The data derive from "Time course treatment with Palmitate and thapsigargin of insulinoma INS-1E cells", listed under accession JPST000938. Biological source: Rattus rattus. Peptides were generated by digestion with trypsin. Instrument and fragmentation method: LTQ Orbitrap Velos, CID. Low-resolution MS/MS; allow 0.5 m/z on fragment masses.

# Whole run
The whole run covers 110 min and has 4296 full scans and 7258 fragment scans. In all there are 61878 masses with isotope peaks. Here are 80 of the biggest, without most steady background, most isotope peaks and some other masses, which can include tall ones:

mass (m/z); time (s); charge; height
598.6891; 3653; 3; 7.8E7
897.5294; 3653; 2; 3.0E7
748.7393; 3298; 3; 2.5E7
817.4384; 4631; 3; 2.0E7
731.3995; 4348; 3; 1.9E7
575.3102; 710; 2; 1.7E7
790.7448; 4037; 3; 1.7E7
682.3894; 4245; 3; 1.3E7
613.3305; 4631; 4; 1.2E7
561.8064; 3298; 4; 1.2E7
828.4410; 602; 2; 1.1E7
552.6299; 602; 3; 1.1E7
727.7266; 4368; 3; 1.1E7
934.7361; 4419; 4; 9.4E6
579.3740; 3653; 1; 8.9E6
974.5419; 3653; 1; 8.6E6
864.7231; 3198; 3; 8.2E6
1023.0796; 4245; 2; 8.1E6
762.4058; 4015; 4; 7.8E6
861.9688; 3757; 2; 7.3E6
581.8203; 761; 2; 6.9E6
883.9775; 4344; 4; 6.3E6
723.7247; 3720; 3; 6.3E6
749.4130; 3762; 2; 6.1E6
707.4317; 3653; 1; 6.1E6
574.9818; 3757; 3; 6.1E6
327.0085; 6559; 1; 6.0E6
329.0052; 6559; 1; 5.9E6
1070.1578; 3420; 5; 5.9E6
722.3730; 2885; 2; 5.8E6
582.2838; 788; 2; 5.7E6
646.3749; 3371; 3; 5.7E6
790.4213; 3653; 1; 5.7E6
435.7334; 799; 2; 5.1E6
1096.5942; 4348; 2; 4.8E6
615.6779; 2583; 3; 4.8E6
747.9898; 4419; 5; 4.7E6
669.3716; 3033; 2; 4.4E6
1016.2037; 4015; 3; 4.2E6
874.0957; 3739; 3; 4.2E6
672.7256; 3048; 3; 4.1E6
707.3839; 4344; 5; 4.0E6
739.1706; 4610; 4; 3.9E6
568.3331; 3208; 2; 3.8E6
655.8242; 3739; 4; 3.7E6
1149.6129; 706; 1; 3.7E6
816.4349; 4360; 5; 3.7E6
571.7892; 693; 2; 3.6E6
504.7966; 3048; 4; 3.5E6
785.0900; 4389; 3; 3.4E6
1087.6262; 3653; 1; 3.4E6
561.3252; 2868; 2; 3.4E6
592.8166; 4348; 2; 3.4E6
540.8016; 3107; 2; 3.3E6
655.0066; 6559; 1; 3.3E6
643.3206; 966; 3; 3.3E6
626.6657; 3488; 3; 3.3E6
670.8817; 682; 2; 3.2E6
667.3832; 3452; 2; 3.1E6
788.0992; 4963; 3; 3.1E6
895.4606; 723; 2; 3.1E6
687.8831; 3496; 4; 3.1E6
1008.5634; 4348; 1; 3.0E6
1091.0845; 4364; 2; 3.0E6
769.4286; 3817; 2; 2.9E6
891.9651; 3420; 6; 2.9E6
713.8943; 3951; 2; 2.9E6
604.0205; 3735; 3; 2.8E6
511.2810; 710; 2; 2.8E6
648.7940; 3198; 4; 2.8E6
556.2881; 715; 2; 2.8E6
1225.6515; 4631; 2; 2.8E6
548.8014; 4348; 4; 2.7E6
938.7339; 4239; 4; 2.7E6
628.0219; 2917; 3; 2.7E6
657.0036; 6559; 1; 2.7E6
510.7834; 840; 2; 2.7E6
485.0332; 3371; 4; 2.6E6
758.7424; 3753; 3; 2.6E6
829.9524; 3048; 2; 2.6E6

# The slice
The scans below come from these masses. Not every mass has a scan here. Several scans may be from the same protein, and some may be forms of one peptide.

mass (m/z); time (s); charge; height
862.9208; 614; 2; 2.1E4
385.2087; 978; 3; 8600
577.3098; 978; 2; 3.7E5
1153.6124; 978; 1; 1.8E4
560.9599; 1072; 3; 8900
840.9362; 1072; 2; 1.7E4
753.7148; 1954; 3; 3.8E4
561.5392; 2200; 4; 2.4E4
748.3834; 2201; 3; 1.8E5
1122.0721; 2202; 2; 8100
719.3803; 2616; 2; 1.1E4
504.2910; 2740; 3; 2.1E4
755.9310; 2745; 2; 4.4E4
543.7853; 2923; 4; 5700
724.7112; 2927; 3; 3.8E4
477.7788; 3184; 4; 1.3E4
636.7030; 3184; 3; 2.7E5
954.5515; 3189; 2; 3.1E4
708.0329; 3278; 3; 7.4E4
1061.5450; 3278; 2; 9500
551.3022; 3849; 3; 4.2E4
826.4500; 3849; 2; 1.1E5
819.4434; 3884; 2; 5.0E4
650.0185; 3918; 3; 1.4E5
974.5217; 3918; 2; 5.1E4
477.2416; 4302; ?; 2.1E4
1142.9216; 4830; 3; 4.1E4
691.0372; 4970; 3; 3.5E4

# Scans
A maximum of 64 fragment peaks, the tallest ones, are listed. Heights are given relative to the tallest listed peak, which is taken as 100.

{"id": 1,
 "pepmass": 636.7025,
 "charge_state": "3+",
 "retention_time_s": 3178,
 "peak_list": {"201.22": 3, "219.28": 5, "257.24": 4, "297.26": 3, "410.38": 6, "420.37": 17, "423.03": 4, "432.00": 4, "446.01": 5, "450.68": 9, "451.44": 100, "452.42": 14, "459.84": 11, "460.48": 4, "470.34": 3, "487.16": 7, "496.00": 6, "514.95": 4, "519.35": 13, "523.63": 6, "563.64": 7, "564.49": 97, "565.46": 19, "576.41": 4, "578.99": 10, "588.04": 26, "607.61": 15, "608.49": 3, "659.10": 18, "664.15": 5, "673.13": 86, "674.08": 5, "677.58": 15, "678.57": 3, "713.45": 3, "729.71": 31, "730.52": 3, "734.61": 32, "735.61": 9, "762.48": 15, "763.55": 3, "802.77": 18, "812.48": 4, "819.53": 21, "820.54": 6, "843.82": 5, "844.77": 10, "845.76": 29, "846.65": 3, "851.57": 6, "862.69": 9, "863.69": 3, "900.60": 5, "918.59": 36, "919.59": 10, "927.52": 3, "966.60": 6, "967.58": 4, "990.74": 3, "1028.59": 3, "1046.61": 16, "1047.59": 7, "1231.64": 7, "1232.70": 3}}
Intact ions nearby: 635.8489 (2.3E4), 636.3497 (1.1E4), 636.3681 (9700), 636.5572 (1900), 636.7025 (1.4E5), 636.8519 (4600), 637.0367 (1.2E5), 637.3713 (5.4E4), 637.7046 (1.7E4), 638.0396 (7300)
Proposed peptide: [iTRAQ8plex]-DVGGEGVQQGLLK[iTRAQ8plex]
Confidence in the match: 99%
Ions assigned:
b6²⁺	410.38
b1	420.37
y5²⁺	432.00
y1	451.44
y1 isotope	452.42
b7²⁺	459.84
y6²⁺	496.00
b8-H2O²⁺	514.95
b2	519.35
y2	564.49
y2 isotope	565.46
b3	576.41
b9-H2O²⁺	578.99
b9²⁺	588.04
b10-H2O²⁺	607.61
b11²⁺	673.13
y3	677.58
y3 isotope	678.57
b12²⁺	729.71
y4	734.61
y4 isotope	735.61
b5	762.48
b5 isotope	763.55
b6	819.53
b6 isotope	820.54
y5	862.69
y5 isotope	863.69
b7-H2O	900.60
b7	918.59
b7 isotope	919.59
y6	990.74
b8-H2O	1028.59
b8	1046.61
b8 isotope	1047.59
b10	1231.64
b10 isotope	1232.70

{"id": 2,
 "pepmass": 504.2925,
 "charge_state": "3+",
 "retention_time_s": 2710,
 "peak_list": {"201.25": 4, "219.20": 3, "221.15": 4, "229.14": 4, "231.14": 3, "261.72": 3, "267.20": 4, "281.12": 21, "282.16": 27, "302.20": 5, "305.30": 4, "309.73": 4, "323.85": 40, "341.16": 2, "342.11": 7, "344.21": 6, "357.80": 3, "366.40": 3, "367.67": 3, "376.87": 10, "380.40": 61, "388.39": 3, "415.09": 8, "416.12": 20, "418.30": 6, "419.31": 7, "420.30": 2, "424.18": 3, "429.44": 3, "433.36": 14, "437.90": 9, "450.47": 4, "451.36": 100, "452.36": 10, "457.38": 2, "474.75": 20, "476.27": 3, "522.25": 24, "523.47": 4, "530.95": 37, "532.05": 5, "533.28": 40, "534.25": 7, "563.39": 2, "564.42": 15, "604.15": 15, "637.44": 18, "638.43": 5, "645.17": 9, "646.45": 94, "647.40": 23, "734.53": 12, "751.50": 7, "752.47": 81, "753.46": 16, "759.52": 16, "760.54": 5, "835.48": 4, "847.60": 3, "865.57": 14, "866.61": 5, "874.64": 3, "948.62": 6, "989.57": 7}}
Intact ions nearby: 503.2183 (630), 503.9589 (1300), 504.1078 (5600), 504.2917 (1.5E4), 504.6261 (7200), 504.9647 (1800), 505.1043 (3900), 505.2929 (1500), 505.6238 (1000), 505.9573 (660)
Proposed peptide: [iTRAQ8plex]-NNLIDDAK[iTRAQ8plex]
Confidence in the match: 99%
Ions assigned:
y2²⁺	261.72
b3²⁺	323.85
y4²⁺	376.87
b4²⁺	380.40
b1	419.31
b1 isotope	420.30
y5²⁺ or y1-H2O	433.36
b5²⁺	437.90
y1	451.36
y1 isotope	452.36
b7²⁺	530.95
b2	533.28
b2 isotope	534.25
y3	637.44
y3 isotope	638.43
b3	646.45
b3 isotope	647.40
y4	752.47
y4 isotope	753.46
b4	759.52
b4 isotope	760.54
y5	865.57
y5 isotope	866.61
b5	874.64
b6	989.57

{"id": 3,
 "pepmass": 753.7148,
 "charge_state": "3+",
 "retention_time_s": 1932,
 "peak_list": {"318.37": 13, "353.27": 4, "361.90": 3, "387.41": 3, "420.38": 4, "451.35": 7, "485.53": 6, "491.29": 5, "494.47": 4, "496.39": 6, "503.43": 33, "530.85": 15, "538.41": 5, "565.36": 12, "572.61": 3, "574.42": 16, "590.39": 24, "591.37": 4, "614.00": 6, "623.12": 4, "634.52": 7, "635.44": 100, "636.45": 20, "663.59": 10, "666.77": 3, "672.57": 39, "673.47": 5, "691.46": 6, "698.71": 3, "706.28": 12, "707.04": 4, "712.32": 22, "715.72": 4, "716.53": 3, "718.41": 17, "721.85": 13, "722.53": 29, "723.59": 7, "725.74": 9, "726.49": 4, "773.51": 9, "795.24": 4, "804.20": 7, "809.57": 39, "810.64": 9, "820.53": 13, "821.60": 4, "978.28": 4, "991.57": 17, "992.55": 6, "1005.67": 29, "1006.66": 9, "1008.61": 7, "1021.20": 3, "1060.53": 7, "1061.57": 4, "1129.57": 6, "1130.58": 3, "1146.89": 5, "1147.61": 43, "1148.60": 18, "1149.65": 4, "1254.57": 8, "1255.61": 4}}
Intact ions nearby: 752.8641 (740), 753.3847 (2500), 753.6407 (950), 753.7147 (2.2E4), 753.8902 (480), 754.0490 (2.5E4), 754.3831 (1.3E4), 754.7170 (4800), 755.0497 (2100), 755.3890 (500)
Proposed peptide: no peptide assigned

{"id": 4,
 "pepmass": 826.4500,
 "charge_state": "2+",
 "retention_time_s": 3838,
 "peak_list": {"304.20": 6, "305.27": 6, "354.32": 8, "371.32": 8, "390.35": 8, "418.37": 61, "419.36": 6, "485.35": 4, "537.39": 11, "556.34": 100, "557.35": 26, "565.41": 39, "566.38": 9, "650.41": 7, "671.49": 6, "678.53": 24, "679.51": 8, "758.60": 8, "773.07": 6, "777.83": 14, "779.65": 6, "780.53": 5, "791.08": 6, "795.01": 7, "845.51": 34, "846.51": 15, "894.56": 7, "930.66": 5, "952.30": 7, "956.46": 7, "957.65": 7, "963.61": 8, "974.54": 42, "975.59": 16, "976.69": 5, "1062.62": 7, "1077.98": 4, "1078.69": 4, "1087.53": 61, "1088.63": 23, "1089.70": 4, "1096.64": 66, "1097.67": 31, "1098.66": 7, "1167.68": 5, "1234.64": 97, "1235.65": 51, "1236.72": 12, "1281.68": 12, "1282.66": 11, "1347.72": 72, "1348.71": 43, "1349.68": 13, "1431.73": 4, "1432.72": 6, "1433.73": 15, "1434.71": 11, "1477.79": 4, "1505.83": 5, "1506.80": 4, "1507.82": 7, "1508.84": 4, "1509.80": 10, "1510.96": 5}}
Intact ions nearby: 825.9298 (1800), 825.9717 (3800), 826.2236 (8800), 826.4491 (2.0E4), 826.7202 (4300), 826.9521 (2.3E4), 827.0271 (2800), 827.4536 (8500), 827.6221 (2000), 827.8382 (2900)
Proposed peptide: [iTRAQ8plex]-LFLESSDANPVR
Confidence in the match: 99%
Ions assigned:
y3-NH3	354.32
y3	371.32
a1	390.35
b1	418.37
b1 isotope	419.36
y4	485.35
a2	537.39
y5	556.34
y5 isotope	557.35
b2	565.41
b2 isotope	566.38
a3	650.41
y6	671.49
b3	678.53
b3 isotope	679.51
a4	779.65
y8	845.51
y8 isotope	846.51
b5	894.56
y9-H2O	956.46
b6-H2O	963.61
y9	974.54
y9 isotope	975.59
b7-H2O	1078.69
y10	1087.53
y10 isotope	1088.63
b7	1096.64
b7 isotope	1097.67
b8	1167.68
y11	1234.64
y11 isotope	1235.65
b9	1281.68
b9 isotope	1282.66
b11	1477.79

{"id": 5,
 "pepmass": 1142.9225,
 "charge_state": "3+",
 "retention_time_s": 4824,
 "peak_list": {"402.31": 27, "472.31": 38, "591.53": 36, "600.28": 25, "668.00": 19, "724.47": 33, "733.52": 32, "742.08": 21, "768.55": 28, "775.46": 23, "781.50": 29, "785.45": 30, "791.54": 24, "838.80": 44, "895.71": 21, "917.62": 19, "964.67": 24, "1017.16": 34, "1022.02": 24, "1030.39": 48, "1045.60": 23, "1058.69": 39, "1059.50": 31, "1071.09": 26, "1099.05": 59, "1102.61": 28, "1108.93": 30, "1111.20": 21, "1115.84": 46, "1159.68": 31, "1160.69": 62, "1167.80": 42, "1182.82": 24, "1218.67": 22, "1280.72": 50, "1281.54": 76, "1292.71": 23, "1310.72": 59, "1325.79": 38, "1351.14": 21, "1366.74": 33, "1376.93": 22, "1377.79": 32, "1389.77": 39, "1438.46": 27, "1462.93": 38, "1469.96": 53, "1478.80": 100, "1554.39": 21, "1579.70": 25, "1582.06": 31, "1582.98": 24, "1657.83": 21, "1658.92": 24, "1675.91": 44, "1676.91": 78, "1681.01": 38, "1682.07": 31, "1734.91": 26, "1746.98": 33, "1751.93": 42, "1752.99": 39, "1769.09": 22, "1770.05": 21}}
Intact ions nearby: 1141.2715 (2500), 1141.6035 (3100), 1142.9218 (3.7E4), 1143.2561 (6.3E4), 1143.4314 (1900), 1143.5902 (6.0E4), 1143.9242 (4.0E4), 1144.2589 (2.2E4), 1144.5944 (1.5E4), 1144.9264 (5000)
Proposed peptide: [iTRAQ8plex]-NDTFYLTPEPVVAPNSPIW[Dioxidation]YSVQPISR
Confidence in the match: 35%
Runners-up: anything else - 65%
Ions assigned:
y4	472.31
y5	600.28
b10²⁺	742.08
y7-H2O	768.55
b11²⁺	791.54
y14²⁺	838.80
a5	917.62
y18²⁺	1022.02
b6	1058.69
b6 isotope	1059.50
b7	1159.68
y9	1167.80
y10	1280.72
y11	1377.79
y25-H2O²⁺	1438.46
b11	1582.06
b11 isotope	1582.98
y14-NH3	1658.92
y14	1675.91
b12	1681.01
b12 isotope	1682.07
y15	1746.98
b13	1751.93
b13 isotope	1752.99

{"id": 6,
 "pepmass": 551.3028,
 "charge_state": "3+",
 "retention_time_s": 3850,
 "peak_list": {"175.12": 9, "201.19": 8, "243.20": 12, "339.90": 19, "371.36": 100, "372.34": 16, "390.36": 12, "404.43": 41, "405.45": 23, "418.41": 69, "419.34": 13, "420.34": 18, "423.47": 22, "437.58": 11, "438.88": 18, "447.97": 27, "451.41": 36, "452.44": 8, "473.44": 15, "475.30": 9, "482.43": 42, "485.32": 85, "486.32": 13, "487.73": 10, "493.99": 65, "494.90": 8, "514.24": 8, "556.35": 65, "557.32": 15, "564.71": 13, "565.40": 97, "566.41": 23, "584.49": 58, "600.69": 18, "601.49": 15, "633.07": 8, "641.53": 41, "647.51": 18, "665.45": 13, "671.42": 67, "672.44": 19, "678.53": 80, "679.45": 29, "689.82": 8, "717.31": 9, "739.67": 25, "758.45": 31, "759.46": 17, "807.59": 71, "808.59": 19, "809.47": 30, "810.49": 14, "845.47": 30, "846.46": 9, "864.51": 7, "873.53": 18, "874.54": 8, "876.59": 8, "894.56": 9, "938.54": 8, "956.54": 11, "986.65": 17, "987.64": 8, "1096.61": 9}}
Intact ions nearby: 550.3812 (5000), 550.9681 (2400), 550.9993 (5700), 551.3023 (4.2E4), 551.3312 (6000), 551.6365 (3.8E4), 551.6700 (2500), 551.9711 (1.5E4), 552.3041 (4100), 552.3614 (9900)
Same neutral mass as scan 4, in a different charge state and at about the same time. Recurring here: scan 4's b3, b5, b7, y3, y4, y5, y6 and y8.
Proposed peptide: [iTRAQ8plex]-LFLESSDANPVR
Confidence in the match: 99%
Ions assigned:
y1	175.12
y4²⁺	243.20
y3	371.36
y3 isotope	372.34
a1	390.36
b4²⁺	404.43
b1	418.41
b1 isotope	419.34
y8²⁺	423.47
b6-H2O²⁺	482.43
y4	485.32
y4 isotope	486.32
y9²⁺	487.73
y5	556.35
y5 isotope	557.32
b2	565.40
b2 isotope	566.41
b8²⁺	584.49
b9²⁺	641.53
y6	671.42
y6 isotope	672.44
b3	678.53
b3 isotope	679.45
b10²⁺	689.82
b11²⁺	739.67
y7	758.45
y7 isotope	759.46
b4	807.59
b4 isotope	808.59
y8	845.47
y8 isotope	846.46
b5-H2O	876.59
b5	894.56
y9-H2O	956.54
b7	1096.61

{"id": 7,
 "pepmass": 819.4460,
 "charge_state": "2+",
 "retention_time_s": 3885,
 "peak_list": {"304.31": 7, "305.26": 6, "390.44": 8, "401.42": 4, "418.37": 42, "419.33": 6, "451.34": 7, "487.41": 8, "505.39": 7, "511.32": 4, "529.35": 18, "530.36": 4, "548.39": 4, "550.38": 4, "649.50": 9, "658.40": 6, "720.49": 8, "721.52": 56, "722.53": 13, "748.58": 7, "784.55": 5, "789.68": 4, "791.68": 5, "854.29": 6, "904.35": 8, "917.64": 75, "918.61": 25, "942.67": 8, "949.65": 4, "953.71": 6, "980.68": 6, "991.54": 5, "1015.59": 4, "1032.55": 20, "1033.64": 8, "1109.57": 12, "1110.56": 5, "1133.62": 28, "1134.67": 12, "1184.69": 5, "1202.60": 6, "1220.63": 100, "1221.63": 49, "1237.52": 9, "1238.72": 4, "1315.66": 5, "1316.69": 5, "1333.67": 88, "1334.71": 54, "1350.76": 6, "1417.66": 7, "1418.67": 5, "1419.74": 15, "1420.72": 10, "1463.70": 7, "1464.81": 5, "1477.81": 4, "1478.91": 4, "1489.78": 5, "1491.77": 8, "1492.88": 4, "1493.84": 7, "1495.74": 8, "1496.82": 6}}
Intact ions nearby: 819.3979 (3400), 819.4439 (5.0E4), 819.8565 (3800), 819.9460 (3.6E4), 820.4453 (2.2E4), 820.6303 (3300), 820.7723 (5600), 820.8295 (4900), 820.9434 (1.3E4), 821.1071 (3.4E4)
Proposed peptide: [iTRAQ8plex]-LSTDVC[Carbamidomethyl]EQILR
Confidence in the match: 99%
Ions assigned:
a1	390.44
y3	401.42
b1	418.37
b1 isotope	419.33
b2-H2O	487.41
b2	505.39
y4-H2O	511.32
y4	529.35
y4 isotope	530.36
y5	658.40
b4	721.52
b4 isotope	722.53
y7	917.64
y7 isotope	918.61
y8-NH3	1015.59
y8	1032.55
y8 isotope	1033.64
b7	1109.57
b7 isotope	1110.56
y9	1133.62
y9 isotope	1134.67
y10-H2O	1202.60
y10	1220.63
y10 isotope	1221.63
b8	1237.52
b8 isotope	1238.72
b9-NH3	1333.67
b9-NH3 isotope	1334.71
b9	1350.76
b10	1463.70
b10 isotope	1464.81

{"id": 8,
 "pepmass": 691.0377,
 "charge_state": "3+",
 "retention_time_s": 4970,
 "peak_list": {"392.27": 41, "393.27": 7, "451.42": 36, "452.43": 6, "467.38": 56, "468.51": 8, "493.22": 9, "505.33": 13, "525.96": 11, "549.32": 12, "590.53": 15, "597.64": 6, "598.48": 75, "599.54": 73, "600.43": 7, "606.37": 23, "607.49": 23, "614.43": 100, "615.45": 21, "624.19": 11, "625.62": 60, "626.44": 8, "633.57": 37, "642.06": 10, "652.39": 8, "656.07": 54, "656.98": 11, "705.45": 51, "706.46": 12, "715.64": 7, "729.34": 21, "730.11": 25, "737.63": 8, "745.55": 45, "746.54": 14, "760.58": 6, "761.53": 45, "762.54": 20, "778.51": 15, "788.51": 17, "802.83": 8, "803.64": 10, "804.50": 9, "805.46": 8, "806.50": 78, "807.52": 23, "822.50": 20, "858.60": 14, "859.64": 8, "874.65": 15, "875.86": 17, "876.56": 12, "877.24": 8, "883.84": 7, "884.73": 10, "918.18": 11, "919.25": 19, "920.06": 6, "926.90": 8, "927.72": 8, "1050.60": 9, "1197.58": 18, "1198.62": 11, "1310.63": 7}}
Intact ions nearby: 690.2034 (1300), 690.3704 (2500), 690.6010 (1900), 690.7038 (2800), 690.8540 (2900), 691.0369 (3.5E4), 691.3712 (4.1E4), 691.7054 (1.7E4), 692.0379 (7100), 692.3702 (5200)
Proposed peptide: [iTRAQ8plex]-M[Oxidation]PLDAYALDFYK[iTRAQ8plex]
Confidence in the match: 95%
Ions assigned:
y1	451.42
b2	549.32
b8²⁺	598.48
y2	614.43
y2 isotope	615.45
b9²⁺	656.07
y9²⁺	705.45
b10²⁺	729.34
y3	761.53
y3 isotope	762.54
y4-H2O	858.60
y4-H2O isotope	859.64
y4	876.56
b9	1310.63

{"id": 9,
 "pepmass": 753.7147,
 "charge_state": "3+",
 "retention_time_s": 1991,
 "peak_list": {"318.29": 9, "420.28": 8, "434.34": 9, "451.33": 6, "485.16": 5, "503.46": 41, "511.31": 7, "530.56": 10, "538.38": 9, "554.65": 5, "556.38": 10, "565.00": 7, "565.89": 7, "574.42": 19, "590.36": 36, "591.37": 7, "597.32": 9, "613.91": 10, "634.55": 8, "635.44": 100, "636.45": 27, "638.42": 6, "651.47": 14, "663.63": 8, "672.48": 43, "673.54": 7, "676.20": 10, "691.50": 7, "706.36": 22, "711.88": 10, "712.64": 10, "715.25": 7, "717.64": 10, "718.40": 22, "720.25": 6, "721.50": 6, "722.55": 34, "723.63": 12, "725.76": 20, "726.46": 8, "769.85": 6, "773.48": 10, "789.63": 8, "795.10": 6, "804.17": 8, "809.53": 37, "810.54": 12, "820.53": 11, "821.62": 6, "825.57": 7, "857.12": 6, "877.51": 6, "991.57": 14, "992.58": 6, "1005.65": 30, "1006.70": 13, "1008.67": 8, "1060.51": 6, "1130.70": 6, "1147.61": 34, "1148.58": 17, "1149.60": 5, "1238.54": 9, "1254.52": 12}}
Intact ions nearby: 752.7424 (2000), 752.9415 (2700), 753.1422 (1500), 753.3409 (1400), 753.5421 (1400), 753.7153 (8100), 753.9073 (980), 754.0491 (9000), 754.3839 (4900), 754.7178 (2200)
Proposed peptide: [iTRAQ8plex]-DAVTEGNC[Carbamidomethyl]SP[Oxidation]VSSPSK[iTRAQ8plex]
Confidence in the match: 40%
Runners-up: anything else - 60%
Ions assigned:
y3²⁺	318.29
b1	420.28
y1-NH3	434.34
y1	451.33
y7²⁺	511.31
y2	538.38
b3	590.36
b3 isotope	591.37
y3	635.44
y3 isotope	636.45
b10²⁺	676.20
b4	691.50
y4	722.55
y4 isotope	723.63
b11²⁺	725.76
y5	809.53
y5 isotope	810.54
b5	820.53
b5 isotope	821.62
b6	877.51
b7	991.57
b7 isotope	992.58
b9	1238.54

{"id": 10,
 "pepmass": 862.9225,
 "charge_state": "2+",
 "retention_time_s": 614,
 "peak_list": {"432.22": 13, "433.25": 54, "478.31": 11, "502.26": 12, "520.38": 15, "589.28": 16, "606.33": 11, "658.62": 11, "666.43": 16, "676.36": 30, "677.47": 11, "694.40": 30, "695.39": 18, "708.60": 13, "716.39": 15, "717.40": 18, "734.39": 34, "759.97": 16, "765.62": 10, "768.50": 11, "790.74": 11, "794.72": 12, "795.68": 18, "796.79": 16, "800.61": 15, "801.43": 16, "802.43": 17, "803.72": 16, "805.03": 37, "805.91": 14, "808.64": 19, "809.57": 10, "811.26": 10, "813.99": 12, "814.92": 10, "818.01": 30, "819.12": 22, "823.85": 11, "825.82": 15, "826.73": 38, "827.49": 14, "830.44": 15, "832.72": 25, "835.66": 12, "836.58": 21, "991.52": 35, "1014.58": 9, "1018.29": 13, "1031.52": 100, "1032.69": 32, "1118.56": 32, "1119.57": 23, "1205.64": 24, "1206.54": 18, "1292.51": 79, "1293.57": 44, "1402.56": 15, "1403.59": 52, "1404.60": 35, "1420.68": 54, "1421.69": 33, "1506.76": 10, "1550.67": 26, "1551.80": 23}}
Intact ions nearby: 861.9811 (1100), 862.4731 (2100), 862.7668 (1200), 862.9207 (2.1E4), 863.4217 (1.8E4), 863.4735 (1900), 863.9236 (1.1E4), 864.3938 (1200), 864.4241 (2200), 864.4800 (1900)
Proposed peptide: [iTRAQ8plex]-QSSSPAEQQTSDR
Confidence in the match: 99%
Ions assigned:
y7²⁺	432.22
b1	433.25
y4	478.31
b2-H2O	502.26
b2	520.38
y5-NH3 or b3-H2O	589.28
y5	606.33
a4	666.43
b4-H2O	676.36
b4-H2O isotope	677.47
b4	694.40
b4 isotope	695.39
y6-H2O	716.39
y6	734.39
b7	991.52
y9	1031.52
y9 isotope	1032.69
y10	1118.56
y11	1205.64
y11 isotope	1206.54
y12	1292.51
y12 isotope	1293.57
b12	1550.67
b12 isotope	1551.80

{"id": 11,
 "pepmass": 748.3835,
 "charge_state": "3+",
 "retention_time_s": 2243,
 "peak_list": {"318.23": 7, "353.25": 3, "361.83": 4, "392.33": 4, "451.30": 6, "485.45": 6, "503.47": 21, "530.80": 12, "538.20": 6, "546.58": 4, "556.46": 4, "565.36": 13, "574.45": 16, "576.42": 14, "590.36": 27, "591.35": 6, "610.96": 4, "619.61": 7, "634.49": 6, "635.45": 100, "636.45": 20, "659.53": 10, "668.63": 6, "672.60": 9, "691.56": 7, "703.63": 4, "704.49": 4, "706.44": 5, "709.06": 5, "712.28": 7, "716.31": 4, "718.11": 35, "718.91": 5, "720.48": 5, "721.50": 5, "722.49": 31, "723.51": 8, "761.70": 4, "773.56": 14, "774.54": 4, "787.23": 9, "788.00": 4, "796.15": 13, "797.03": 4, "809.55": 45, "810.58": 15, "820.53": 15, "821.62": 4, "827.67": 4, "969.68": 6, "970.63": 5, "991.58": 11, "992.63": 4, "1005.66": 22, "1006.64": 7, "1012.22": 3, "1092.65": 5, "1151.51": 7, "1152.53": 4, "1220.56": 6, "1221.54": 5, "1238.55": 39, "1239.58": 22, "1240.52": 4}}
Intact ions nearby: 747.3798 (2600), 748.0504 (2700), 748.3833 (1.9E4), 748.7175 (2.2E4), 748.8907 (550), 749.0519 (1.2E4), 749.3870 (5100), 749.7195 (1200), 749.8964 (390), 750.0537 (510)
Proposed peptide: [iTRAQ8plex]-DAVTEGNC[Carbamidomethyl]SPVSSPSK[iTRAQ8plex]
Confidence in the match: 99%
Ions assigned:
y3²⁺	318.23
y4²⁺	361.83
a1	392.33
y1	451.30
y7²⁺	503.47
b8²⁺	576.42
b3	590.36
b3 isotope	591.35
y3	635.45
y3 isotope	636.45
b10-H2O²⁺	659.53
b4	691.56
b11²⁺	718.11
y4	722.49
y4 isotope	723.51
b13-H2O²⁺	796.15
y5	809.55
y5 isotope	810.58
b5	820.53
b5 isotope	821.62
y13²⁺	827.67
b7	991.58
b7 isotope	992.63
y7	1005.66
y7 isotope	1006.64
y8	1092.65
b8	1151.51
b8 isotope	1152.53
b9-H2O	1220.56
b9-H2O isotope	1221.54
b9	1238.55
b9 isotope	1239.58

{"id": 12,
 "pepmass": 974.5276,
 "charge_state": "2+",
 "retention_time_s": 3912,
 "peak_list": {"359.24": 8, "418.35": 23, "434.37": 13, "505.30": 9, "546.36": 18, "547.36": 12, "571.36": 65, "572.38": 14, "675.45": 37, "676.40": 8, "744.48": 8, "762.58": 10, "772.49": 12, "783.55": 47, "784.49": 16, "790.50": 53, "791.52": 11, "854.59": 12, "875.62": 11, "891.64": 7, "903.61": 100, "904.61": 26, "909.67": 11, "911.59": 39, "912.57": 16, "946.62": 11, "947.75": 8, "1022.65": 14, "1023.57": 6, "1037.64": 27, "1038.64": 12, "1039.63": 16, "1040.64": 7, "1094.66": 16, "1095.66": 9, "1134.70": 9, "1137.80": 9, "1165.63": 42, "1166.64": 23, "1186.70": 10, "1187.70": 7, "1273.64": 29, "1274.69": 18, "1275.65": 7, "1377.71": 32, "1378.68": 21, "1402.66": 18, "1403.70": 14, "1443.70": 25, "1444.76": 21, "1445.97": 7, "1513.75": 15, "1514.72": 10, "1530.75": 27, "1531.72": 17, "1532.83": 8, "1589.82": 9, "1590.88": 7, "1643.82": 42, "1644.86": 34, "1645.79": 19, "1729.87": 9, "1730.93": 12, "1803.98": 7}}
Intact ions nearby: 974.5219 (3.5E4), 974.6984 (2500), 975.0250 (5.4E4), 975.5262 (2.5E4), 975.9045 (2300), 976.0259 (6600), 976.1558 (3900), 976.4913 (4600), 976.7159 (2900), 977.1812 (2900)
Proposed peptide: [iTRAQ8plex]-LQESFQGAPDVISPR
Confidence in the match: 99%
Ions assigned:
y3	359.24
b1	418.35
b2	546.36
y5	571.36
y5 isotope	572.38
b3	675.45
b3 isotope	676.40
b4-H2O	744.48
b4	762.58
y7	783.55
y7 isotope	784.49
y8	854.59
b5-H2O	891.64
y9	911.59
y9 isotope	912.57
b6	1037.64
b6 isotope	1038.64
y10	1039.63
y10 isotope	1040.64
b7	1094.66
b7 isotope	1095.66
b8	1165.63
b8 isotope	1166.64
y11	1186.70
y11 isotope	1187.70
y12	1273.64
y12 isotope	1274.69
b10	1377.71
b10 isotope	1378.68
y13	1402.66
y13 isotope	1403.70
y14-NH3	1513.75
y14-NH3 isotope	1514.72
y14	1530.75
y14 isotope	1531.72
b12	1589.82
b12 isotope	1590.88

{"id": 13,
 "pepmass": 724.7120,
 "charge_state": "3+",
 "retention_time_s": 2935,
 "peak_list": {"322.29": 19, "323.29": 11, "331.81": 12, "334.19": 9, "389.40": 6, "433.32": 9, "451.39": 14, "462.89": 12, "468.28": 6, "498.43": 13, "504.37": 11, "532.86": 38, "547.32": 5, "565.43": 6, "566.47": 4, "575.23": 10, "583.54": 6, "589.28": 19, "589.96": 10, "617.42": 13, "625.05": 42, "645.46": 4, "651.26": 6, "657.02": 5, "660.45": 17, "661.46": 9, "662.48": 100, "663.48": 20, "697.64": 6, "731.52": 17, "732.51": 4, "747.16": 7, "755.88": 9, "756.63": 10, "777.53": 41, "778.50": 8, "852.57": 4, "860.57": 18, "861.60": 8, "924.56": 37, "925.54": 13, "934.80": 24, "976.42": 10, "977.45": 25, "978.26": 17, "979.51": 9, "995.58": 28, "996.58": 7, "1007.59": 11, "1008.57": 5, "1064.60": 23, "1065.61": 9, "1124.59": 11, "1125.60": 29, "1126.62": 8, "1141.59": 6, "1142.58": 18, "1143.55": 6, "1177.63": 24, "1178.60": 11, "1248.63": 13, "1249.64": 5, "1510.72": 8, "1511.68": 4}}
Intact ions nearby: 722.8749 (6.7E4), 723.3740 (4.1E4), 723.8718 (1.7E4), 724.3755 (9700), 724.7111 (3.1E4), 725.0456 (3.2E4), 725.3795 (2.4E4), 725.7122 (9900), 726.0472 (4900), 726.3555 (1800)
Proposed peptide: [iTRAQ8plex]-QNLAEM[Oxidation]GLAM[Oxidation]DPNK[iTRAQ8plex]
Confidence in the match: 99%
Ions assigned:
y3²⁺	331.81
y4²⁺	389.40
b1	433.32
y1	451.39
y5²⁺	462.89
y6²⁺	498.43
b7²⁺	532.86
y2	565.43
y8²⁺	583.54
b8²⁺	589.28
b9²⁺	625.05
y3-NH3	645.46
y9²⁺	657.02
b3	660.45
b3 isotope	661.46
y3	662.48
y3 isotope	663.48
b4	731.52
b4 isotope	732.51
b11-H2O²⁺	747.16
b11²⁺	755.88
y4	777.53
y4 isotope	778.50
b13-H2O²⁺	852.57
b5	860.57
y5	924.56
y5 isotope	925.54
y6	995.58
y6 isotope	996.58
b6	1007.59
b6 isotope	1008.57
b7	1064.60
b7 isotope	1065.61
b8	1177.63
b8 isotope	1178.60
b9	1248.63
b9 isotope	1249.64
b11	1510.72
b11 isotope	1511.68

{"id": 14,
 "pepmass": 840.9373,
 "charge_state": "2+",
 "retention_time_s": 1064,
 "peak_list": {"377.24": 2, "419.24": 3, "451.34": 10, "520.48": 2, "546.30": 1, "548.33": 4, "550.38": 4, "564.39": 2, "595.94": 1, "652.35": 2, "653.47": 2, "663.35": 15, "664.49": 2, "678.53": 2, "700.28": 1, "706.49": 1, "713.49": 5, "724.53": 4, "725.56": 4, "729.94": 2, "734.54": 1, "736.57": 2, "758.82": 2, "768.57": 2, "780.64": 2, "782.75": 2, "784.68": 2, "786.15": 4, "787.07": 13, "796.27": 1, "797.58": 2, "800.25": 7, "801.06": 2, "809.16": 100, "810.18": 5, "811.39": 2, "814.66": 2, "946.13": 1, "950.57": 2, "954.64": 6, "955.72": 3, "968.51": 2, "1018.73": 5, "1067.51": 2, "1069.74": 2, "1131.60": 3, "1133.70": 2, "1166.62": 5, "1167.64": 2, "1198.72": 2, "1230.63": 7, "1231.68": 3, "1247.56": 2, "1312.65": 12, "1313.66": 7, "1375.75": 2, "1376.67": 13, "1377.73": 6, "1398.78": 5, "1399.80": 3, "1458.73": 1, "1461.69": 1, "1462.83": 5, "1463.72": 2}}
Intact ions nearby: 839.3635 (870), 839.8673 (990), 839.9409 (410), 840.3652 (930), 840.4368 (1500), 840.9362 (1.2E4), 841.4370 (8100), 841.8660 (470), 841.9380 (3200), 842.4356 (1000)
Proposed peptide: [iTRAQ8plex]-NEDM[Oxidation]SAYVK[iTRAQ8plex]
Confidence in the match: 99%
Ions assigned:
b1	419.24
y1	451.34
a2	520.48
b2	548.33
y2	550.38
b3	663.35
b3 isotope	664.49
y3	713.49
b7	1131.60
b8	1230.63
b8 isotope	1231.68

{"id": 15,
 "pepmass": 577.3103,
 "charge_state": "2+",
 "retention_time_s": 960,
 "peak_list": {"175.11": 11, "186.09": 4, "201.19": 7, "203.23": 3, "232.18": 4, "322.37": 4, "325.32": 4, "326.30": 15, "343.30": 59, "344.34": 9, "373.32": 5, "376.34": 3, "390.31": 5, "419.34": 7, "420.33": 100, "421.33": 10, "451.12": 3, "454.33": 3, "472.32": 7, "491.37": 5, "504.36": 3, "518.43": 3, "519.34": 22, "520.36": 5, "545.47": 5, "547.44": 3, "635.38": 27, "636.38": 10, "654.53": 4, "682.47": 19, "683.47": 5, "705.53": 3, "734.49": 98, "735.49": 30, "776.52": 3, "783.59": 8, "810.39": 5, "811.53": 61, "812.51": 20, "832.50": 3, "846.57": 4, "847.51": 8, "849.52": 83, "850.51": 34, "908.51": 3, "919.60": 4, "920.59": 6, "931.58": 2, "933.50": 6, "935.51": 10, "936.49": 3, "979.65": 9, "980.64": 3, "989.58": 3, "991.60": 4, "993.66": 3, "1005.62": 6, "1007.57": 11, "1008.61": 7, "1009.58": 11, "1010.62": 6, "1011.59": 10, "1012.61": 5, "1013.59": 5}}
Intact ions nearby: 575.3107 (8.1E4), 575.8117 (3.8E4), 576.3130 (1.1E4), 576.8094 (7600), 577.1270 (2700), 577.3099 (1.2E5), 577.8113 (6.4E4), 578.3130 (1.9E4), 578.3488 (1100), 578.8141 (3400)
Proposed peptide: [iTRAQ8plex]-DVYEPAR
Confidence in the match: 99%
Ions assigned:
y1	175.11
y3-H2O	325.32
y3-NH3	326.30
y3	343.30
b1	420.33
b1 isotope	421.33
y4-H2O	454.33
y4	472.32
a2	491.37
b2	519.34
b2 isotope	520.36
y5	635.38
y5 isotope	636.38
a3	654.53
b3	682.47
b3 isotope	683.47
y6	734.49
y6 isotope	735.49
b4	811.53
b4 isotope	812.51
b5	908.51
b6	979.65
b6 isotope	980.64

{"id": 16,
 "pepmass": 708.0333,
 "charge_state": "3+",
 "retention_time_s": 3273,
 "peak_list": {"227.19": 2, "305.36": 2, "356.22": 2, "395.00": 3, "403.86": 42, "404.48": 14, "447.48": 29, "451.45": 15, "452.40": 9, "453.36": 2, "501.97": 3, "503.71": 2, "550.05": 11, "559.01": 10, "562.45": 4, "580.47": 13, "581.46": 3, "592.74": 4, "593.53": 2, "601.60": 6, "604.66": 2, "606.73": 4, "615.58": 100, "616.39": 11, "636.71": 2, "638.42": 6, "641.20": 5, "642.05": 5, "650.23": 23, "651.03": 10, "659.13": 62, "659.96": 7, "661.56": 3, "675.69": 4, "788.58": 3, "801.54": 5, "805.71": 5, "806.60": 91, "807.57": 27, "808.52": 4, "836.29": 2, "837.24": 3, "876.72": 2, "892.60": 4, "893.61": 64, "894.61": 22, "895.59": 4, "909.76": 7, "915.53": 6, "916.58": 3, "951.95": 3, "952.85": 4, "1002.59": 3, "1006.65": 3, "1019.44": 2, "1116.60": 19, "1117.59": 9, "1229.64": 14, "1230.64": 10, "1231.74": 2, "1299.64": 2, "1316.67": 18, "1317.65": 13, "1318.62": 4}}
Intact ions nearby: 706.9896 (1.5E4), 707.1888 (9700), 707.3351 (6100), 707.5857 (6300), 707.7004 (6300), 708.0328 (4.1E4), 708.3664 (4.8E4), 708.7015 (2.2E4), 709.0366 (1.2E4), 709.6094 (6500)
Proposed peptide: [iTRAQ8plex]-FGEYNSNISPEEK[iTRAQ8plex]
Confidence in the match: 99%
Ions assigned:
y4²⁺	403.86
y5²⁺	447.48
y1	451.45
b6²⁺	501.97
b7-H2O²⁺	550.05
b7²⁺	559.01
y2-H2O	562.45
y2	580.47
y2 isotope	581.46
y8²⁺	604.66
b8²⁺	615.58
b3	638.42
b9²⁺	659.13
y9²⁺	661.56
y4-H2O	788.58
b4	801.54
y4	806.60
y5	893.61
y5 isotope	894.61
b5	915.53
b5 isotope	916.58
b6	1002.59
y6	1006.65
b7	1116.60
b7 isotope	1117.59
b8	1229.64
b8 isotope	1230.64
b9	1316.67
b9 isotope	1317.65

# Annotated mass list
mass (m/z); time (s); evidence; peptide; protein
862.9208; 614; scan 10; [iTRAQ8plex]-QSSSPAEQQTSDR; Mdn1
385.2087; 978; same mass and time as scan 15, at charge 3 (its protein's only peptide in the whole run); [iTRAQ8plex]-DVYEPAR; Adprs (rests on one peptide)
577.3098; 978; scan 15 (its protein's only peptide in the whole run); [iTRAQ8plex]-DVYEPAR; Adprs (rests on one peptide)
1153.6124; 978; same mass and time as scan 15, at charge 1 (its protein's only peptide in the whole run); [iTRAQ8plex]-DVYEPAR; Adprs (rests on one peptide)
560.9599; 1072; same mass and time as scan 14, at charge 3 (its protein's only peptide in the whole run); [iTRAQ8plex]-NEDM[Oxidation]SAYVK[iTRAQ8plex]; Yeats4 (rests on one peptide)
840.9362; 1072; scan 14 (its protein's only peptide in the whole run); [iTRAQ8plex]-NEDM[Oxidation]SAYVK[iTRAQ8plex]; Yeats4 (rests on one peptide)
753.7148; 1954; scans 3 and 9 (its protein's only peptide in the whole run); [iTRAQ8plex]-DAVTEGNC[Carbamidomethyl]SP[Oxidation]VSSPSK[iTRAQ8plex] (only a guess); Sphkap, if the peptide is right (rests on one peptide)
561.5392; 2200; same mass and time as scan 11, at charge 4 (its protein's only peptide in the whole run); [iTRAQ8plex]-DAVTEGNC[Carbamidomethyl]SPVSSPSK[iTRAQ8plex]; Sphkap (rests on one peptide)
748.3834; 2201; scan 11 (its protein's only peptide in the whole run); [iTRAQ8plex]-DAVTEGNC[Carbamidomethyl]SPVSSPSK[iTRAQ8plex]; Sphkap (rests on one peptide)
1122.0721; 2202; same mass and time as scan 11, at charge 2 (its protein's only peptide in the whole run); [iTRAQ8plex]-DAVTEGNC[Carbamidomethyl]SPVSSPSK[iTRAQ8plex]; Sphkap (rests on one peptide)
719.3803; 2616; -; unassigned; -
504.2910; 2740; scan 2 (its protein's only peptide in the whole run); [iTRAQ8plex]-NNLIDDAK[iTRAQ8plex]; Nudt7 (rests on one peptide)
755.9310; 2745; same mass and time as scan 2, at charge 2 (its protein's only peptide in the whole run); [iTRAQ8plex]-NNLIDDAK[iTRAQ8plex]; Nudt7 (rests on one peptide)
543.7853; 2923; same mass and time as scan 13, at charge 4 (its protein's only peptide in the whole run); [iTRAQ8plex]-QNLAEM[Oxidation]GLAM[Oxidation]DPNK[iTRAQ8plex]; Nop16 (rests on one peptide)
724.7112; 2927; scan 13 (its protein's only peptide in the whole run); [iTRAQ8plex]-QNLAEM[Oxidation]GLAM[Oxidation]DPNK[iTRAQ8plex]; Nop16 (rests on one peptide)
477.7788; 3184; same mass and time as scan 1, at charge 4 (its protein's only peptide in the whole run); [iTRAQ8plex]-DVGGEGVQQGLLK[iTRAQ8plex]; Clpx (rests on one peptide)
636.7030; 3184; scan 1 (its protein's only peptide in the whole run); [iTRAQ8plex]-DVGGEGVQQGLLK[iTRAQ8plex]; Clpx (rests on one peptide)
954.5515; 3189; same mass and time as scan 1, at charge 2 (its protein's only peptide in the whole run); [iTRAQ8plex]-DVGGEGVQQGLLK[iTRAQ8plex]; Clpx (rests on one peptide)
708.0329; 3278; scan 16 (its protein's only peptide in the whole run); [iTRAQ8plex]-FGEYNSNISPEEK[iTRAQ8plex]; Nop14 (rests on one peptide)
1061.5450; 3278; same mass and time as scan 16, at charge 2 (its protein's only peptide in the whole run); [iTRAQ8plex]-FGEYNSNISPEEK[iTRAQ8plex]; Nop14 (rests on one peptide)
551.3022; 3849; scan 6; [iTRAQ8plex]-LFLESSDANPVR; Mdn1
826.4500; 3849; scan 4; [iTRAQ8plex]-LFLESSDANPVR; Mdn1
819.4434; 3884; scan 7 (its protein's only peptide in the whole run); [iTRAQ8plex]-LSTDVC[Carbamidomethyl]EQILR; Carmil1 (rests on one peptide)
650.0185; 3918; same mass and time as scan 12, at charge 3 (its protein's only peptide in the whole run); [iTRAQ8plex]-LQESFQGAPDVISPR; Trim46 (rests on one peptide)
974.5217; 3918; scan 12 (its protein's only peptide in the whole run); [iTRAQ8plex]-LQESFQGAPDVISPR; Trim46 (rests on one peptide)
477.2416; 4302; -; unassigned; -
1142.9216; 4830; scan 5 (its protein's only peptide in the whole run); [iTRAQ8plex]-NDTFYLTPEPVVAPNSPIW[Dioxidation]YSVQPISR (only a guess); Qrich1, if the peptide is right (rests on one peptide)
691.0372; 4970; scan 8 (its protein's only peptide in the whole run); [iTRAQ8plex]-M[Oxidation]PLDAYALDFYK[iTRAQ8plex]; Ddx60 (rests on one peptide)

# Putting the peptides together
- Scans 4, 6 and 10: 2 peptides of Midasin (Mdn1, A0A0G2K9L9, Rattus norvegicus). These scans cover residues 126-137 and 278-290 of its 5589 residues.